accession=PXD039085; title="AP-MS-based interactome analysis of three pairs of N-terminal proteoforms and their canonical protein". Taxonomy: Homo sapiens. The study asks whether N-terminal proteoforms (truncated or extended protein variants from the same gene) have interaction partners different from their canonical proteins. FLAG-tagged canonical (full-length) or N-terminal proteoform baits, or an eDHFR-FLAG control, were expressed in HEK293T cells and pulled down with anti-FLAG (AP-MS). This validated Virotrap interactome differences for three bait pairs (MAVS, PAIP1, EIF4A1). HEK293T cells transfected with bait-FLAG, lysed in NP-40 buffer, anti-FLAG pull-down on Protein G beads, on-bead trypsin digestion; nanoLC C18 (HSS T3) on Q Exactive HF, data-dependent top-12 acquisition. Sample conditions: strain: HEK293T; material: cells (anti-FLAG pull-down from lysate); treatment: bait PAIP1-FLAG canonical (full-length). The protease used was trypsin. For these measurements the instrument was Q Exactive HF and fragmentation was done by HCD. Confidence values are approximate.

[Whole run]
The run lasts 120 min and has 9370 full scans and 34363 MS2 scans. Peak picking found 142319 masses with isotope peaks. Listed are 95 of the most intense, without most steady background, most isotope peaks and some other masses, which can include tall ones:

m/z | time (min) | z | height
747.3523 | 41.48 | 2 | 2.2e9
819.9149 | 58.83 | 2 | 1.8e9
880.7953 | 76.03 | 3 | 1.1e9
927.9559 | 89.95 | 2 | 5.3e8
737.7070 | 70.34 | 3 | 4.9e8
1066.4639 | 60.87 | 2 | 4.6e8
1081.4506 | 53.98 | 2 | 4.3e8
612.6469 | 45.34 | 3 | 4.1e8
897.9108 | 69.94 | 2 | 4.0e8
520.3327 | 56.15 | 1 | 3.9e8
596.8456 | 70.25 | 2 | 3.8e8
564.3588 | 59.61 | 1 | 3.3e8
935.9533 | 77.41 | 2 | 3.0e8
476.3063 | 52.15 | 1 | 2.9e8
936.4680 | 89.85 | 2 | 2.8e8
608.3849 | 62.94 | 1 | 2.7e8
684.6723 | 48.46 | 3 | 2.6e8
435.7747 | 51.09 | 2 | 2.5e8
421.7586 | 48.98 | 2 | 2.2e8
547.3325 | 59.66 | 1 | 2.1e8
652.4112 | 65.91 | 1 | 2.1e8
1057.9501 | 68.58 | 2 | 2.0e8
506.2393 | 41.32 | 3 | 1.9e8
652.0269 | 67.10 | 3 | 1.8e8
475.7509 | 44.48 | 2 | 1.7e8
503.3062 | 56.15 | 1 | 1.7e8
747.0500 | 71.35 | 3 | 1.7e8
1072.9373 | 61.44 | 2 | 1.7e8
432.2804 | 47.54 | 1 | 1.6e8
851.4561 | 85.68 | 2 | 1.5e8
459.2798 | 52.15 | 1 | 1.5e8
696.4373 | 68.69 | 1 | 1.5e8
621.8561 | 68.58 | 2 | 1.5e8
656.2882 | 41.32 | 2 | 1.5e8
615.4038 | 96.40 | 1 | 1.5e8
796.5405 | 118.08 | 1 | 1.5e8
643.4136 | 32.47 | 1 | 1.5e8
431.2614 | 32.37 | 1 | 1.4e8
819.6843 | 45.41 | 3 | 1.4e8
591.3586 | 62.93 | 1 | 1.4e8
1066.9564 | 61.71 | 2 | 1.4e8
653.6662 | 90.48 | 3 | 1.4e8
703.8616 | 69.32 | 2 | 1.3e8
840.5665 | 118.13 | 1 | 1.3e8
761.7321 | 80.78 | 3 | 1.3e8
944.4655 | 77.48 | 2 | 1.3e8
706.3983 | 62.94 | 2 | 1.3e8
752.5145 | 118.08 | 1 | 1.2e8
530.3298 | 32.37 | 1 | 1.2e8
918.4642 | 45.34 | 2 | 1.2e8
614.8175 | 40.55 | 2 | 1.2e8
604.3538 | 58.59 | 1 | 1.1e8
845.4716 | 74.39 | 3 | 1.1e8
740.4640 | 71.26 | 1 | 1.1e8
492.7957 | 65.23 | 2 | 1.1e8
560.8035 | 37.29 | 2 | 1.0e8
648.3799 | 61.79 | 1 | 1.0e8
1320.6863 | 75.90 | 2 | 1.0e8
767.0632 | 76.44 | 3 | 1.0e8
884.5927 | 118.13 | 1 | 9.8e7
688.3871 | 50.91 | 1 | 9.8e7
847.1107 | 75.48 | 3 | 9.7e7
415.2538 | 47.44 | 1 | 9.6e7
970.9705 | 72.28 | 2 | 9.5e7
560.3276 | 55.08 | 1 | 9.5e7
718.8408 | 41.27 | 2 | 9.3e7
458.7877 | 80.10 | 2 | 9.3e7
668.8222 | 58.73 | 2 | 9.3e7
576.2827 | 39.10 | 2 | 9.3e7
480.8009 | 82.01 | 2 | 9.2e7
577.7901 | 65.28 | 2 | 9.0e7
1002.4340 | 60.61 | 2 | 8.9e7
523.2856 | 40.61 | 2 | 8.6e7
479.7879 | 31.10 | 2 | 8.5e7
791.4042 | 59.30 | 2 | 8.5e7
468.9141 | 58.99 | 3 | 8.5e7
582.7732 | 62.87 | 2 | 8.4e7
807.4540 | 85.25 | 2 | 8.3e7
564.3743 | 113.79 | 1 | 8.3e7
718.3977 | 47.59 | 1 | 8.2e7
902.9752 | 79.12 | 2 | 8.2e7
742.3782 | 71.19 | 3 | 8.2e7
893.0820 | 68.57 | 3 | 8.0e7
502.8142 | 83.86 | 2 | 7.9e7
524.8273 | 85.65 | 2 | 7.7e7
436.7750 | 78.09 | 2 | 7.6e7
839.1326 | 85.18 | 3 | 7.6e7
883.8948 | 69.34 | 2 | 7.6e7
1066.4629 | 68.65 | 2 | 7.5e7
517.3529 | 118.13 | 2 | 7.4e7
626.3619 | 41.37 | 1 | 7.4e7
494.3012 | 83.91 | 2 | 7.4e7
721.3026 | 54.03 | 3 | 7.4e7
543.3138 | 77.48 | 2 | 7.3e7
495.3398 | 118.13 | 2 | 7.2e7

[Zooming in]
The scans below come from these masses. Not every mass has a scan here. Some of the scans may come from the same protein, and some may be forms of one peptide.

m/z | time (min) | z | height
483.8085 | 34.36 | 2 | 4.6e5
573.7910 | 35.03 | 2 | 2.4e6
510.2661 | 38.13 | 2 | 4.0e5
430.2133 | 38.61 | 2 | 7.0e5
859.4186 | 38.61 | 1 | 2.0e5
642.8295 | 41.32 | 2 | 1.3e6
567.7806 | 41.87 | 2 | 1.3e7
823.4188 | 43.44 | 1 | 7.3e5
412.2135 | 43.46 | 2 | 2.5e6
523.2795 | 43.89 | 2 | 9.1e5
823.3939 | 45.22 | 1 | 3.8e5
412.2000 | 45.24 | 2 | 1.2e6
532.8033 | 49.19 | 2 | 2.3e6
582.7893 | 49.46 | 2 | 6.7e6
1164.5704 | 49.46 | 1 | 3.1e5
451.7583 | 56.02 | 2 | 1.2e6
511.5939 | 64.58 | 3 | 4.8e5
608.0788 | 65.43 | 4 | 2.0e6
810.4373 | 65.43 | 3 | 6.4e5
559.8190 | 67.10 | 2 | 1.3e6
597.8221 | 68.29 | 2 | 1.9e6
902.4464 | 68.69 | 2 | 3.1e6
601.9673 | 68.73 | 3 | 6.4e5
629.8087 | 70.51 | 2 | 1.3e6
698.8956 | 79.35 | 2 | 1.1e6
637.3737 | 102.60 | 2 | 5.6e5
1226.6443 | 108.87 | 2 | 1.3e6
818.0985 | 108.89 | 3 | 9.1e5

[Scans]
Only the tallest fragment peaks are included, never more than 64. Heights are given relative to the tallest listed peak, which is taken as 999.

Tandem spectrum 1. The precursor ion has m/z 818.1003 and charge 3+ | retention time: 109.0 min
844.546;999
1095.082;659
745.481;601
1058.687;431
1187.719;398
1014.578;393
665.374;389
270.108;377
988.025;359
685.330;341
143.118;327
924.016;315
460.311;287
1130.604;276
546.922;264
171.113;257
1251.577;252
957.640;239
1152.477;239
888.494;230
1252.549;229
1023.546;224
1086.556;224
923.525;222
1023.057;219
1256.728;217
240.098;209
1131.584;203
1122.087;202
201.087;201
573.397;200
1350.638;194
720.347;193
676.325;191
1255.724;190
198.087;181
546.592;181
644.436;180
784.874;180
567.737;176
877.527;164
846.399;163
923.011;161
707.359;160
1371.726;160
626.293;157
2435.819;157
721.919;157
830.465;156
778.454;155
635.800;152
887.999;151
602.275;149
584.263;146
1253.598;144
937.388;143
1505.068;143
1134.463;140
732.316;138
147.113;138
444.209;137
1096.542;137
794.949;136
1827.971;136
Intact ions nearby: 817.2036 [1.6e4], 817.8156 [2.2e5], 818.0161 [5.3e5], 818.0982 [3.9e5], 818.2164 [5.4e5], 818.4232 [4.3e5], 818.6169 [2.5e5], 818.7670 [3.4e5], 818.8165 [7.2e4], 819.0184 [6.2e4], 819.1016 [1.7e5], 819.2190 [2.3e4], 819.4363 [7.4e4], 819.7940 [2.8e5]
Top candidate: AVSDASAGDYGSAIETLVTAISLIK, probability 99%
From: Cleavage and polyadenylation specificity factor subunit 6 (CPSF6, Q16630)
Matched peaks: 143.118 = a2; 147.113 = y1; 171.113 = b2; 444.209 = b5; 460.311 = y4; 573.397 = y5; 584.263 = b7-H2O; 602.275 = b7; 644.436 = y6; 745.481 = y7; 844.546 = y8; 888.494 = y17-H2O^2; 937.388 = b10; 957.640 = y9; 1058.687 = y10; 1134.463 = b13-H2O; 1152.477 = b13; 1187.719 = y11

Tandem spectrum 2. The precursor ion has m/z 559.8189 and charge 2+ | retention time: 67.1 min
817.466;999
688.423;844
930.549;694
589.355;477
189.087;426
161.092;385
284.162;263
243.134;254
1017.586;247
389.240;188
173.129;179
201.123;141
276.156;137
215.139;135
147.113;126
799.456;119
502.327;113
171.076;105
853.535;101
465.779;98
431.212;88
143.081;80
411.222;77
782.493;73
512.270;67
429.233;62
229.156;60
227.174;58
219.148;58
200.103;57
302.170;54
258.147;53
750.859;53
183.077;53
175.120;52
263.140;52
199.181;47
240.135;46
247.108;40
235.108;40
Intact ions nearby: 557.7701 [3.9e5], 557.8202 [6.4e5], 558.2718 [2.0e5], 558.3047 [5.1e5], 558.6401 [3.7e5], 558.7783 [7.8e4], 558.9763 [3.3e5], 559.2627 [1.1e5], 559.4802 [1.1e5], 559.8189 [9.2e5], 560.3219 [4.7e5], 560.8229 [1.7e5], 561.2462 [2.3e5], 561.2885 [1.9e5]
Top candidate: TSLEVSLLEK, probability 99%
From: Proteasome assembly chaperone 1 (PSMG1, O95456)
Matched peaks: 147.113 = y1; 161.092 = a2; 171.076 = b2-H2O; 173.129 = int SL-CO; 189.087 = b2; 199.181 = int LL-CO; 201.123 = int SL; 215.139 = int LE-CO; 227.174 = int LL; 243.134 = int LE; 258.147 = y2-H2O; 276.156 = y2; 284.162 = b3-H2O; 302.170 = b3; 389.240 = y3; 429.233 = int SLEV; 431.212 = b4; 465.779 = y8^2; 502.327 = y4; 512.270 = b5-H2O; 589.355 = y5; 688.423 = y6; 799.456 = y7-H2O; 817.466 = y7; 930.549 = y8; 1017.586 = y9

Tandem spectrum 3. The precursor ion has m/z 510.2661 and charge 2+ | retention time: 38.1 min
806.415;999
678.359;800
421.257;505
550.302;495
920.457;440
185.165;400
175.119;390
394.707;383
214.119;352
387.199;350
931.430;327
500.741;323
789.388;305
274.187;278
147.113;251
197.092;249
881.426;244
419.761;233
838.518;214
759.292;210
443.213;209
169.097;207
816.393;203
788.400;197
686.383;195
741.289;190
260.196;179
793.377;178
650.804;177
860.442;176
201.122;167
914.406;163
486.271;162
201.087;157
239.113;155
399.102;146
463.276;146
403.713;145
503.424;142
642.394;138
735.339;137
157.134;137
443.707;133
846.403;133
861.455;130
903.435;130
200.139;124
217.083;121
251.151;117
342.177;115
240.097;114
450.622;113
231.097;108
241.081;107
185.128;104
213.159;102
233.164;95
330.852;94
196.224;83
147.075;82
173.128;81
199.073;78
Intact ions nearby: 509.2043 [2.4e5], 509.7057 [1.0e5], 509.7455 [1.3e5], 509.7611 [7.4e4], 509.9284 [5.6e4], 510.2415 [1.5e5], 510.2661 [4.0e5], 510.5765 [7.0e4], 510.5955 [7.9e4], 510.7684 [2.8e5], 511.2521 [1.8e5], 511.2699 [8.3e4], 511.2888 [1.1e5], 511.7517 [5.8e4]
Top candidate: VNQQEFVR, probability 99%
From: Small ribosomal subunit protein eS19 (RPS19, P39019)
Matched peaks: 175.119 = y1; 197.092 = b2-NH3; 214.119 = b2; 274.187 = y2; 342.177 = b3; 394.707 = y6-H2O^2; 403.713 = y6^2; 421.257 = y3; 550.302 = y4; 678.359 = y5; 788.400 = y6-H2O; 789.388 = y6-NH3; 806.415 = y6; 903.435 = y7-NH3; 920.457 = y7

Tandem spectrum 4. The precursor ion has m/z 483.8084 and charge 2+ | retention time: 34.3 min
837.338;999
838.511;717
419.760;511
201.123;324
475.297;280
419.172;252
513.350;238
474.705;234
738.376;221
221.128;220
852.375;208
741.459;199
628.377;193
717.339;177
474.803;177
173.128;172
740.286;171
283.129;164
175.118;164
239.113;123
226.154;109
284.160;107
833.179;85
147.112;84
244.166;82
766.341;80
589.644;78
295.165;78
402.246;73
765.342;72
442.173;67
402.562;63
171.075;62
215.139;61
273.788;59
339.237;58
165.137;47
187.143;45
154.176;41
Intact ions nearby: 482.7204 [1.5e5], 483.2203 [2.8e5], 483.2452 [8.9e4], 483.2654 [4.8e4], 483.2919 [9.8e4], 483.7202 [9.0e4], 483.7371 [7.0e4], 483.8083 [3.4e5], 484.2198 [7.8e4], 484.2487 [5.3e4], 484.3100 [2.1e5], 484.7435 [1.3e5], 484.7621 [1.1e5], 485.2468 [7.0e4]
Top candidate: KPLDLRPK, probability 99%
From: Large ribosomal subunit protein uL29 (RPL35, P42766)
Matched peaks: 147.112 = y1; 226.154 = b2; 244.166 = y2; 339.237 = b3; 402.246 = b7-NH3^2; 419.760 = y7^2; 474.803 = precursor-H2O^2; 475.297 = precursor-NH3^2; 513.350 = y4; 628.377 = y5; 741.459 = y6; 838.511 = y7

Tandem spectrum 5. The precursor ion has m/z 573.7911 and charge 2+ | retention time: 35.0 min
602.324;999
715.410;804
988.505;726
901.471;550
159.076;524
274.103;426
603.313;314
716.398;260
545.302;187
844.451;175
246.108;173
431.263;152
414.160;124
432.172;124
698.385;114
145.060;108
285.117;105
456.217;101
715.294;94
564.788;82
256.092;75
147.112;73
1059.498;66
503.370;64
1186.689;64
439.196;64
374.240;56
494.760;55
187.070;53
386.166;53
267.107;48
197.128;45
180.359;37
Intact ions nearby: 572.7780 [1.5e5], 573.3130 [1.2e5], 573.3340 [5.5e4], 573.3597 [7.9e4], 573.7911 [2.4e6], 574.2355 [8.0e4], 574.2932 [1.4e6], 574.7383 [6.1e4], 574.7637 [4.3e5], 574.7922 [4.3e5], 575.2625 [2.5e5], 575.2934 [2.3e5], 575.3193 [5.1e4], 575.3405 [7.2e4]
Top candidate: SASGELGNGNIK, probability 99%
From: Proliferating cell nuclear antigen (PCNA, P12004)
Matched peaks: 145.060 = int SG; 147.112 = y1; 159.076 = b2; 187.070 = int GE; 246.108 = b3; 256.092 = int SGE-H2O; 274.103 = int SGE; 285.117 = b4-H2O; 374.240 = y3; 414.160 = b5-H2O; 431.263 = y4; 432.172 = b5; 494.760 = y10^2; 545.302 = y5; 564.788 = precursor-H2O^2; 602.324 = y6; 698.385 = y7-NH3; 715.410 = y7; 844.451 = y8; 901.471 = y9; 988.505 = y10

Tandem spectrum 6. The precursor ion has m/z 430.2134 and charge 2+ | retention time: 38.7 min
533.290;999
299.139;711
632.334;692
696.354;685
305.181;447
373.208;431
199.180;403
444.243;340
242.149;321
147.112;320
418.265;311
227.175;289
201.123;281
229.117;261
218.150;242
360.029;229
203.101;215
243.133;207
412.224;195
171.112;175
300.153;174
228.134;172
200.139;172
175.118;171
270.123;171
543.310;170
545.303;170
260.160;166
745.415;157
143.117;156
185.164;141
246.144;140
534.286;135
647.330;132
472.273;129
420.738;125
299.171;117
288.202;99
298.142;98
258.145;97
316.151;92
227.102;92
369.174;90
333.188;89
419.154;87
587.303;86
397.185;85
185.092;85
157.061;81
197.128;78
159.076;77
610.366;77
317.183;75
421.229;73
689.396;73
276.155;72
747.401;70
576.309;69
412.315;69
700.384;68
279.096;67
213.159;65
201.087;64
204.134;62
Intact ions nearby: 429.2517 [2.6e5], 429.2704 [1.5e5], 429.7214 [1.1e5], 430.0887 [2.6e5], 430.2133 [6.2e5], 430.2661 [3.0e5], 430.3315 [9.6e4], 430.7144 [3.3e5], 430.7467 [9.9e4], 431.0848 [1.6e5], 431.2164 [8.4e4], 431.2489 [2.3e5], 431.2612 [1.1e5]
Top candidate: YYDISAK, probability 99%
From: GTP-binding nuclear protein Ran (RAN, P62826)
Matched peaks: 147.112 = y1; 200.139 = y2-H2O; 201.123 = y2-NH3; 218.150 = y2; 258.145 = y5-H2O^2; 298.142 = int DIS-H2O; 299.139 = a2; 305.181 = y3; 316.151 = int DIS; 418.265 = y4; 533.290 = y5; 696.354 = y6

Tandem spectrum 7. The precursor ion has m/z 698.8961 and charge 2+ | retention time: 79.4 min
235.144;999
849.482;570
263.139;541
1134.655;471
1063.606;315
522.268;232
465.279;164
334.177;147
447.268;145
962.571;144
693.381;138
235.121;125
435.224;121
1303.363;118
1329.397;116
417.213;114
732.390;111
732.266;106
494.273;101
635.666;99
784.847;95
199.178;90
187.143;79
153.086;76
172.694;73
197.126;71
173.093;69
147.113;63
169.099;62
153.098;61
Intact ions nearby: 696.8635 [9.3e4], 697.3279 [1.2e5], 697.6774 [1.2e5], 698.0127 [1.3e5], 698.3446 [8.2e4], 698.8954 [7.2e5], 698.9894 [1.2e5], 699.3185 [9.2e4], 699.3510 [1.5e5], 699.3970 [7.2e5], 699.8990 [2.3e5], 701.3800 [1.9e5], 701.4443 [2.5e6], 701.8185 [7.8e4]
Top candidate: YVATLGVEVHPLV, probability 99%
From: GTP-binding nuclear protein Ran (RAN, P62826)
Matched peaks: 173.093 = int AT; 235.121 = int HP; 235.144 = a2; 263.139 = b2; 334.177 = b3; 417.213 = b4-H2O; 435.224 = b4; 447.268 = y4-H2O; 465.279 = y4; 693.381 = y6; 849.482 = y8; 962.571 = y9; 1063.606 = y10; 1134.655 = y11

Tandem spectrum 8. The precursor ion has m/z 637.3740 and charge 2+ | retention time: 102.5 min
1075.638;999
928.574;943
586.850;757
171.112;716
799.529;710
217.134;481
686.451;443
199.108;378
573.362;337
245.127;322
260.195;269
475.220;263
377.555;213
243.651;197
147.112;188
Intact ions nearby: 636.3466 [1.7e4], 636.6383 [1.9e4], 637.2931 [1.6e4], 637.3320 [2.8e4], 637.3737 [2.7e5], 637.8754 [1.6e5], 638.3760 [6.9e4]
Top candidate: TPFELIEALLK, probability 99%
From: ATP-dependent RNA helicase A (DHX9, Q08211)
Matched peaks: 147.112 = y1; 171.112 = a2; 199.108 = b2; 217.134 = int PF-CO; 245.127 = int PF; 260.195 = y2; 475.220 = b4; 573.362 = y5; 586.850 = y10^2; 686.451 = y6; 799.529 = y7; 928.574 = y8; 1075.638 = y9

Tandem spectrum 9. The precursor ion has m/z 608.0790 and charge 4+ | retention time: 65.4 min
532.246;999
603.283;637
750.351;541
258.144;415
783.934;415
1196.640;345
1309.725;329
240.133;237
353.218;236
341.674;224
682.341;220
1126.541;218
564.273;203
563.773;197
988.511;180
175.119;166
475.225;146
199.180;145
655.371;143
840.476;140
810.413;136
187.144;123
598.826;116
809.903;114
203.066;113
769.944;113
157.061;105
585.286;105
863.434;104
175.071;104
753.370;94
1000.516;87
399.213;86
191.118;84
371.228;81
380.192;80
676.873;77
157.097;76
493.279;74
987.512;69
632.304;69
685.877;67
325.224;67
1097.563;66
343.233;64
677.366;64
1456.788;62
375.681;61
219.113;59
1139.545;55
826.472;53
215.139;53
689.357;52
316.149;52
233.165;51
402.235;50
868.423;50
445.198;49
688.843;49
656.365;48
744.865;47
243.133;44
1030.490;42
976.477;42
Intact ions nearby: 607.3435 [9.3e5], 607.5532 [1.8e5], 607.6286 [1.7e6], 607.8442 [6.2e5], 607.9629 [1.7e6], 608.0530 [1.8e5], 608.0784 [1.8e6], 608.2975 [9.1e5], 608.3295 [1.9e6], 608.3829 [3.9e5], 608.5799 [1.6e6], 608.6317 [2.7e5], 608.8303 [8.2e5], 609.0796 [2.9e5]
Top candidate: GVTIPYRPKPSSSPVIFAGGQDR, probability 90%
From: Poly(rC)-binding protein 2 (PCBP2, Q15366)
Matched peaks: 157.061 = int SS-H2O; 157.097 = b2; 175.071 = int SS; 175.119 = y1; 187.144 = int TI-CO; 191.118 = int FA-CO; 215.139 = int TI; 219.113 = int FA; 240.133 = b3-H2O; 258.144 = b3; 343.233 = a4; 353.218 = b4-H2O; 371.228 = b4; 375.681 = y7^2; 475.225 = y4; 532.246 = y5; 603.283 = y6; 676.873 = b13-H2O^2; 677.366 = b13-NH3^2; 685.877 = b13^2; 750.351 = y7; 783.934 = b15^2; 840.476 = b16^2; 863.434 = y8

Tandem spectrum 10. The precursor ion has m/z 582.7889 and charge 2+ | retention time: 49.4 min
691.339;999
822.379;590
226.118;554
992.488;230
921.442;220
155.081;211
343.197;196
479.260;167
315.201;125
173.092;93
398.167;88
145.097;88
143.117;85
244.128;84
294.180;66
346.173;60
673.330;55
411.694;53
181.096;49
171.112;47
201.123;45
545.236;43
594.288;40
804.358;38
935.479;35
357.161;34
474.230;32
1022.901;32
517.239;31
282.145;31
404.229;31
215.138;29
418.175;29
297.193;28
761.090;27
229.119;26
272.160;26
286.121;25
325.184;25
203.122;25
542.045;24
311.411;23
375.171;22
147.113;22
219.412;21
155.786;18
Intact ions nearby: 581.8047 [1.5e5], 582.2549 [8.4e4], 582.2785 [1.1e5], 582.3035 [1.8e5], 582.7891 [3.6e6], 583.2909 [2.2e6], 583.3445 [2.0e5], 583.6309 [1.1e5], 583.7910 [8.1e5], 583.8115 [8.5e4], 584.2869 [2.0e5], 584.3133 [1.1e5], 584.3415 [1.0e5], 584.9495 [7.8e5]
Top candidate: ATAVMPDGQFK, probability 99%
From: Peroxiredoxin-1 (PRDX1, Q06830)
Matched peaks: 143.117 = int AV-CO; 145.097 = a2; 147.113 = y1; 155.081 = b2-H2O; 171.112 = int AV; 173.092 = b2; 226.118 = b3-H2O; 244.128 = b3; 272.160 = int TAV; 294.180 = y2; 315.201 = a4; 325.184 = b4-H2O; 343.197 = b4; 346.173 = y6^2; 398.167 = int PDGQ; 404.229 = y3-H2O; 411.694 = y7^2; 479.260 = y4; 545.236 = int PDGQF; 594.288 = y5; 673.330 = y6-H2O; 691.339 = y6; 822.379 = y7; 921.442 = y8; 992.488 = y9

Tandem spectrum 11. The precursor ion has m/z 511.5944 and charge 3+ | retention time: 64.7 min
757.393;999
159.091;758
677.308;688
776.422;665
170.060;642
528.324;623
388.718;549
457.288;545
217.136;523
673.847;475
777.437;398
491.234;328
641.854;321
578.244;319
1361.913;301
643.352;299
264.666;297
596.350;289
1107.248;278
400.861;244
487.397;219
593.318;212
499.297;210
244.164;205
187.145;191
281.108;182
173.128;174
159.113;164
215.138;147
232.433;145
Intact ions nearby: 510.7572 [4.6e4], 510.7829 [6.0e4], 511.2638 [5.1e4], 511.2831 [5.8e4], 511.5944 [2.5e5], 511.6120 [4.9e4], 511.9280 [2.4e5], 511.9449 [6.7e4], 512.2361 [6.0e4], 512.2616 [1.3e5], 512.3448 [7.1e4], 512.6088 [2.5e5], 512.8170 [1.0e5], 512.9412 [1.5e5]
Top candidate: WPFM[Oxidation]VVNDAGRPK, probability 99%
From: Heat shock cognate 71 kDa protein (HSPA8, P11142)
Matched peaks: 159.091 = imm(W); 244.164 = y2; 264.666 = y5^2; 457.288 = y4; 491.234 = int PFM[Oxidation]V; 528.324 = y5; 578.244 = b4; 643.352 = y6; 673.847 = y12^2; 677.308 = b5; 757.393 = y7

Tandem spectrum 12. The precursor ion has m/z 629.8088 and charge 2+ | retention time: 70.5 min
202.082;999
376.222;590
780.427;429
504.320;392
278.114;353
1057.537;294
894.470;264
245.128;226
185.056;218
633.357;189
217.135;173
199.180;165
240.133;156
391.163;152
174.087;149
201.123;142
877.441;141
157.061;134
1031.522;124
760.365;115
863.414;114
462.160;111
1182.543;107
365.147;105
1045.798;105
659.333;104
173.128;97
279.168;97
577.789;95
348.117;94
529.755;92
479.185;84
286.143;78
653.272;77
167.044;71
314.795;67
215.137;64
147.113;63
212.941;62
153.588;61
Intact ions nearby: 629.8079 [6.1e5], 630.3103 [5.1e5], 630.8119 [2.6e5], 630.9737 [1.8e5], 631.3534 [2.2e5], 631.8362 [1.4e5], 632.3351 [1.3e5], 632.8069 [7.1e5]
Top candidate: SNYNFEKPFL, probability 99%
From: GTP-binding nuclear protein Ran (RAN, P62826)
Matched peaks: 174.087 = a2; 185.056 = b2-NH3; 202.082 = b2; 217.135 = int PF-CO; 245.128 = int PF; 278.114 = int NY; 279.168 = y2; 348.117 = b3-NH3; 365.147 = b3; 376.222 = y3; 391.163 = int NFE; 462.160 = b4-NH3; 479.185 = b4; 504.320 = y4; 577.789 = y9-NH3^2; 633.357 = y5; 780.427 = y6; 877.441 = y7-NH3; 894.470 = y7; 1057.537 = y8

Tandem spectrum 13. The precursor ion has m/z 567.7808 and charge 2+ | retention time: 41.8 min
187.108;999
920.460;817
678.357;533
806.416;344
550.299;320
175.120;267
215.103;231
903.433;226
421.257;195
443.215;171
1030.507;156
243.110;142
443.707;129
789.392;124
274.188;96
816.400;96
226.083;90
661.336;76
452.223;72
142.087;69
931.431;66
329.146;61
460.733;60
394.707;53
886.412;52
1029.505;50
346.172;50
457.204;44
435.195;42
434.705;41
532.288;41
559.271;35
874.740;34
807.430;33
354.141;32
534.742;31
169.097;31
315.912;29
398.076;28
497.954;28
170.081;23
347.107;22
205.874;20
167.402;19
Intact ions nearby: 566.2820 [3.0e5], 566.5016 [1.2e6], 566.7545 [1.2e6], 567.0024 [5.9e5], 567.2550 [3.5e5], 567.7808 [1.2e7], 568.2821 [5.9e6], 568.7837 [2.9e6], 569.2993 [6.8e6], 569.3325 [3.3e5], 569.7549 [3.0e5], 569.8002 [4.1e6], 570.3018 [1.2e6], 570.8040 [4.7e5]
Compared with scan 3, this peptide measures about 115.03 Da heavier. The peaks in common include scan 3's y1, y2, y3, y4, y5, y6 and y7. Moved by the same mass: scan 3's b2 to 329.146 (b3 here), b3 to 457.204 (b4 here).
Top candidate: DVNQQEFVR, probability 99%
From: Small ribosomal subunit protein eS19 (RPS19, P39019)
Matched peaks: 175.120 = y1; 187.108 = a2; 215.103 = b2; 243.110 = int NQ; 274.188 = y2; 329.146 = b3; 394.707 = y6-H2O^2; 421.257 = y3; 452.223 = y7-NH3^2; 457.204 = b4; 460.733 = y7^2; 532.288 = y4-H2O; 550.299 = y4; 559.271 = precursor-NH3^2; 661.336 = y5-NH3; 678.357 = y5; 789.392 = y6-NH3; 806.416 = y6; 903.433 = y7-NH3; 920.460 = y7

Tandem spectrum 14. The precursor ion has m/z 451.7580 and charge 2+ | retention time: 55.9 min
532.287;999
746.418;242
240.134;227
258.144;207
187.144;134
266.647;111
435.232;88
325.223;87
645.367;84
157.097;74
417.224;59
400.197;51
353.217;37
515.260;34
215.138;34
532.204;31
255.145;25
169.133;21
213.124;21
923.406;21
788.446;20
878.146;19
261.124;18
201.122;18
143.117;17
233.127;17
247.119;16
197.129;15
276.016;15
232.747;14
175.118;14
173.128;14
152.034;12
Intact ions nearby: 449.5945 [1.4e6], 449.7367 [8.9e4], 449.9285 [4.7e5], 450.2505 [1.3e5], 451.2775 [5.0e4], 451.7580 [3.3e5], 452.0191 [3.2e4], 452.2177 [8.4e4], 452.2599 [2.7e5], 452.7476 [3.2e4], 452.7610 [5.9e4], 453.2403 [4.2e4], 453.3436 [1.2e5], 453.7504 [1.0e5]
Top candidate: GVTIPYRP, probability 99%
From: Poly(rC)-binding protein 2 (PCBP2, Q15366)
Matched peaks: 157.097 = b2; 173.128 = int VT-CO; 187.144 = int TI-CO; 197.129 = int TI-H2O; 201.122 = int VT; 215.138 = int TI; 233.127 = int PY-CO; 240.134 = b3-H2O; 255.145 = y2-NH3; 258.144 = b3; 261.124 = int PY; 266.647 = y4^2; 353.217 = b4-H2O; 417.224 = y3-H2O; 435.232 = y3; 515.260 = y4-NH3; 532.287 = y4; 645.367 = y5; 746.418 = y6

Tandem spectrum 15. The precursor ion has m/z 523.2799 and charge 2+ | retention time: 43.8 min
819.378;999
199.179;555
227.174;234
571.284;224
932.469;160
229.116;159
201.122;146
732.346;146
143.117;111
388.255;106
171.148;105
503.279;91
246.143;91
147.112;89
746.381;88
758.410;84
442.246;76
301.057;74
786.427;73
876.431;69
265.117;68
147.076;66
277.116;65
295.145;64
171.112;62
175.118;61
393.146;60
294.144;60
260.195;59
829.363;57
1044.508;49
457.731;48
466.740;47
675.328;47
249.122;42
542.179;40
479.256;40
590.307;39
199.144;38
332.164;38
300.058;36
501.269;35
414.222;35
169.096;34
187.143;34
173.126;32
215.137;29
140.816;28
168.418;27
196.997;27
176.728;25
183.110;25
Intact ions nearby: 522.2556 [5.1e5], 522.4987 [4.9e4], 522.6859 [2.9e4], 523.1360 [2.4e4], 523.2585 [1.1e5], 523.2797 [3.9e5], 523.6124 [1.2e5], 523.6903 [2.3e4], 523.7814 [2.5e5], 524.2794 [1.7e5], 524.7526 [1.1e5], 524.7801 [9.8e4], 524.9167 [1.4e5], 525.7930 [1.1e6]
Top candidate: LLSGGDDGALK, probability 99%
From: Glutamate-rich WD repeat-containing protein 1 (GRWD1, Q9BQ67)
Matched peaks: 147.112 = y1; 173.126 = int LS-CO; 183.110 = int LS-H2O; 199.179 = a2; 201.122 = int LS; 227.174 = b2; 260.195 = y2; 388.255 = y4; 457.731 = y10-H2O^2; 466.740 = y10^2; 503.279 = y5; 675.328 = y7; 732.346 = y8; 819.378 = y9; 932.469 = y10

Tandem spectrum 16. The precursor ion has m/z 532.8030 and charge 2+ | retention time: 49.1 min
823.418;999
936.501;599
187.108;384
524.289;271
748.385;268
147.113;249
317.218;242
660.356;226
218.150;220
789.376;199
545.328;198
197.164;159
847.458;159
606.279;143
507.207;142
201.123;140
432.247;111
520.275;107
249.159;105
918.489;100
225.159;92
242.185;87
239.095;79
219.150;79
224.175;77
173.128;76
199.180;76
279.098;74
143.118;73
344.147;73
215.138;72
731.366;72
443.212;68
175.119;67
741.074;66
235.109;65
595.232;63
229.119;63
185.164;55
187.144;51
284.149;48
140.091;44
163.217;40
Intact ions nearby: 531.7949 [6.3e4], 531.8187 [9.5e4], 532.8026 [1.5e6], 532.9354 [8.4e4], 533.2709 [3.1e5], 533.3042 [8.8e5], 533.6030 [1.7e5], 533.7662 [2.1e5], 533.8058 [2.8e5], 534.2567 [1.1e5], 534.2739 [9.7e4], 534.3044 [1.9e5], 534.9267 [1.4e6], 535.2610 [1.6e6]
Top candidate: KLYDIDVAK, probability 99%
From: Large ribosomal subunit protein uL23 (RPL23A, P62750)
Matched peaks: 147.113 = y1; 201.123 = y2-NH3; 218.150 = y2; 224.175 = b2-H2O; 225.159 = b2-NH3; 229.119 = int DI; 242.185 = b2; 279.098 = int YD; 317.218 = y3; 344.147 = int DID; 432.247 = y4; 443.212 = int DIDV; 507.207 = int YDID; 520.275 = b4; 524.289 = precursor-NH3^2; 545.328 = y5; 660.356 = y6; 731.366 = b6-NH3; 748.385 = b6; 823.418 = y7; 847.458 = b7; 918.489 = b8; 936.501 = y8

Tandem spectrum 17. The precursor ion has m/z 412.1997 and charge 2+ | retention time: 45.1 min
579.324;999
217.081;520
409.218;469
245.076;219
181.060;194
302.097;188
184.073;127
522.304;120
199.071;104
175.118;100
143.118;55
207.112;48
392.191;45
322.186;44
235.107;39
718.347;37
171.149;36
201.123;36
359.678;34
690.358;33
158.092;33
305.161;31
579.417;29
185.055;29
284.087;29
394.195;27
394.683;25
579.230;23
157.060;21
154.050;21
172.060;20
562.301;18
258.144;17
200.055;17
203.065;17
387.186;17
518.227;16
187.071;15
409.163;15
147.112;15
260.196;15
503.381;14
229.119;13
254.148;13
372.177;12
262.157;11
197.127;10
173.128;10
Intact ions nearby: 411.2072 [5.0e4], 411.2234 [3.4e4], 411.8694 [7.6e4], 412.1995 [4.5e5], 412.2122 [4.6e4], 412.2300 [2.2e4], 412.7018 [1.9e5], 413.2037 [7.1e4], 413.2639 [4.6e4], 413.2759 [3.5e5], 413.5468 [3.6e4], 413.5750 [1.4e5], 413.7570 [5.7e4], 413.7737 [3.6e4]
Top candidate: DEGISFR, probability 99%
From: Peroxiredoxin-1 (PRDX1, Q06830)
Matched peaks: 158.092 = y1-NH3; 173.128 = int IS-CO; 175.118 = y1; 187.071 = int EG; 201.123 = int IS; 207.112 = int SF-CO; 217.081 = a2; 235.107 = int SF; 245.076 = b2; 258.144 = int GIS; 284.087 = b3-H2O; 302.097 = b3; 305.161 = y2-NH3; 322.186 = y2; 387.186 = int EGIS; 392.191 = y3-NH3; 409.218 = y3; 522.304 = y4; 562.301 = y5-NH3; 579.324 = y5; 690.358 = y6-H2O

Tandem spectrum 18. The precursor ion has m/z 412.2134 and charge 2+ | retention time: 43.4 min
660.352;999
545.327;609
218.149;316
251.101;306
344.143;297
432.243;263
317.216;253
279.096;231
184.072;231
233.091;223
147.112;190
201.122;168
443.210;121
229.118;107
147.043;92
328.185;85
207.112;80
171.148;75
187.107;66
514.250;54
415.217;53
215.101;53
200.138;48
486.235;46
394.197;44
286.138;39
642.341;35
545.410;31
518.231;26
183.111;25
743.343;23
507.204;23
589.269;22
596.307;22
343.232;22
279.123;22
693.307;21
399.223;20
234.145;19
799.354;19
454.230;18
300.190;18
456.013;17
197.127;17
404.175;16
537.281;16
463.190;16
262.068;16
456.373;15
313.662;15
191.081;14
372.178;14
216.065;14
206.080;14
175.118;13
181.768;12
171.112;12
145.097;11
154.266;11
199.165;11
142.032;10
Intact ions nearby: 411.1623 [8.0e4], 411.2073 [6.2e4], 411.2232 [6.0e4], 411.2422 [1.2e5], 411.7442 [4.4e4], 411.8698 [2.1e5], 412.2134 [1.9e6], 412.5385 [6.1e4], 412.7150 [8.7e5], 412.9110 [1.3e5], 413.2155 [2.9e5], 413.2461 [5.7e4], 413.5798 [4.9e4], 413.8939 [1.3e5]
Relative to scan 16, this peptide measures about 241.18 Da lighter. Recurring here: that scan's y1, y2, y3, y4, y5 and y6. Shifted by that mass: that scan's b4 to 279.096 (b2 here), b6 to 507.204 (b4 here).
Top candidate: YDIDVAK, probability 99%
From: Large ribosomal subunit protein uL23 (RPL23A, P62750)
Matched peaks: 147.112 = y1; 171.112 = int VA; 187.107 = int DV-CO; 200.138 = y2-H2O; 201.122 = y2-NH3; 215.101 = int DV; 218.149 = y2; 229.118 = int DI; 251.101 = a2; 279.096 = b2; 286.138 = int DVA; 300.190 = y3-NH3; 317.216 = y3; 328.185 = int IDV; 344.143 = int DID; 399.223 = int IDVA; 415.217 = y4-NH3; 432.243 = y4; 443.210 = int DIDV; 507.204 = b4; 545.327 = y5; 642.341 = y6-H2O; 660.352 = y6

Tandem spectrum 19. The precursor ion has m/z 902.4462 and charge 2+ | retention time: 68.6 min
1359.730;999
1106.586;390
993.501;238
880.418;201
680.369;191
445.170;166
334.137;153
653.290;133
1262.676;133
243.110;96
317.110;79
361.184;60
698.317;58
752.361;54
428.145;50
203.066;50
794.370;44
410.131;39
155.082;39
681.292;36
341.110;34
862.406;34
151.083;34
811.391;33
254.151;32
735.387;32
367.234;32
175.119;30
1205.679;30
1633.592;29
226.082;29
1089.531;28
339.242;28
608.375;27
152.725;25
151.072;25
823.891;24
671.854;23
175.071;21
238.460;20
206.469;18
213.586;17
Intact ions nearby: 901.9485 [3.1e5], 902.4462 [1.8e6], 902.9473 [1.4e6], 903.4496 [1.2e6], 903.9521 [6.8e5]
Top candidate: SDNQPGVLIQVYEGER, probability 99%
From: Heat shock cognate 71 kDa protein (HSPA8, P11142) (or a close relative)
Matched peaks: 155.082 = int PG; 175.071 = a2; 175.119 = y1; 203.066 = b2; 243.110 = int NQ; 254.151 = int PGV; 317.110 = b3; 361.184 = y3; 367.234 = int PGVL; 428.145 = b4-NH3; 445.170 = b4; 608.375 = int PGVLIQ; 653.290 = y5; 671.854 = y12-NH3^2; 680.369 = y12^2; 681.292 = b7-NH3; 698.317 = b7; 735.387 = y13-H2O^2; 752.361 = y6; 794.370 = b8-NH3; 811.391 = b8; 862.406 = y7-H2O; 880.418 = y7; 993.501 = y8; 1106.586 = y9; 1262.676 = y11; 1359.730 = y12

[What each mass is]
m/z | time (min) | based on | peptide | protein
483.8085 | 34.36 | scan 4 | KPLDLRPK | RPL35
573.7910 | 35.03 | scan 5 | SASGELGNGNIK | PCNA
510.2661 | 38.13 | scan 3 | VNQQEFVR | RPS19
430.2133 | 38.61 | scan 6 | YYDISAK | RAN
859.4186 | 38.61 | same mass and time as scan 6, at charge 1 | YYDISAK | RAN
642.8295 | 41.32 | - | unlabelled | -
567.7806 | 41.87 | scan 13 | DVNQQEFVR | RPS19
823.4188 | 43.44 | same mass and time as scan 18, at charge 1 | YDIDVAK | RPL23A
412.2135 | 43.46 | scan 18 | YDIDVAK | RPL23A
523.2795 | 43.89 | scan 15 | LLSGGDDGALK | GRWD1
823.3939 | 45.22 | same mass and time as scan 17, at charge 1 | DEGISFR | PRDX1
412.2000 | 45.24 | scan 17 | DEGISFR | PRDX1
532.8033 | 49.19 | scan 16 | KLYDIDVAK | RPL23A
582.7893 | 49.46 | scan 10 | ATAVMPDGQFK | PRDX1
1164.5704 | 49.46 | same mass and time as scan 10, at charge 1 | ATAVMPDGQFK | PRDX1
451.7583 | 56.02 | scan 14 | GVTIPYRP | PCBP2
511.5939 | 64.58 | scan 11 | WPFM[Oxidation]VVNDAGRPK | HSPA8
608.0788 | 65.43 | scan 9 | GVTIPYRPKPSSSPVIFAGGQDR | PCBP2
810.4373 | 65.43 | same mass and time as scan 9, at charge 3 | GVTIPYRPKPSSSPVIFAGGQDR | PCBP2
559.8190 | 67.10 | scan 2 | TSLEVSLLEK | PSMG1
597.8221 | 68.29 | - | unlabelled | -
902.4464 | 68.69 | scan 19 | SDNQPGVLIQVYEGER | HSPA8 (or a close relative)
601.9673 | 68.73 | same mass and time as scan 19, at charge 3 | SDNQPGVLIQVYEGER | HSPA8 (or a close relative)
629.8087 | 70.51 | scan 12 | SNYNFEKPFL | RAN
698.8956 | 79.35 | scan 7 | YVATLGVEVHPLV | RAN
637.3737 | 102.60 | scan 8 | TPFELIEALLK | DHX9
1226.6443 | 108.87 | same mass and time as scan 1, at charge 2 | AVSDASAGDYGSAIETLVTAISLIK | CPSF6
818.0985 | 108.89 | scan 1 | AVSDASAGDYGSAIETLVTAISLIK | CPSF6

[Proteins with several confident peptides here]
- Scans 3 and 13: 2 peptides of Small ribosomal subunit protein eS19 (RPS19, P39019). These scans cover residues 8-16 of its 145 residues.
- Scans 6, 7 and 12: 3 peptides of GTP-binding nuclear protein Ran (RAN, P62826). These scans cover residues 39-51 and 146-162 of its 216 residues.
- Scans 9 and 14: 2 peptides of Poly(rC)-binding protein 2 (PCBP2, Q15366). These scans cover residues 177-199 of its 365 residues.
- Scans 10 and 17: 2 peptides of Peroxiredoxin-1 (PRDX1, Q06830). These scans cover residues 17-27 and 122-128 of its 199 residues.
- Scans 11 and 19: 2 peptides of Heat shock cognate 71 kDa protein (HSPA8, P11142). These scans cover residues 90-102 and 432-447 of its 646 residues. 1 of the peptides could also come from a close relative.
- Scans 16 and 18: 2 peptides of Large ribosomal subunit protein uL23 (RPL23A, P62750). These scans cover residues 115-123 of its 156 residues.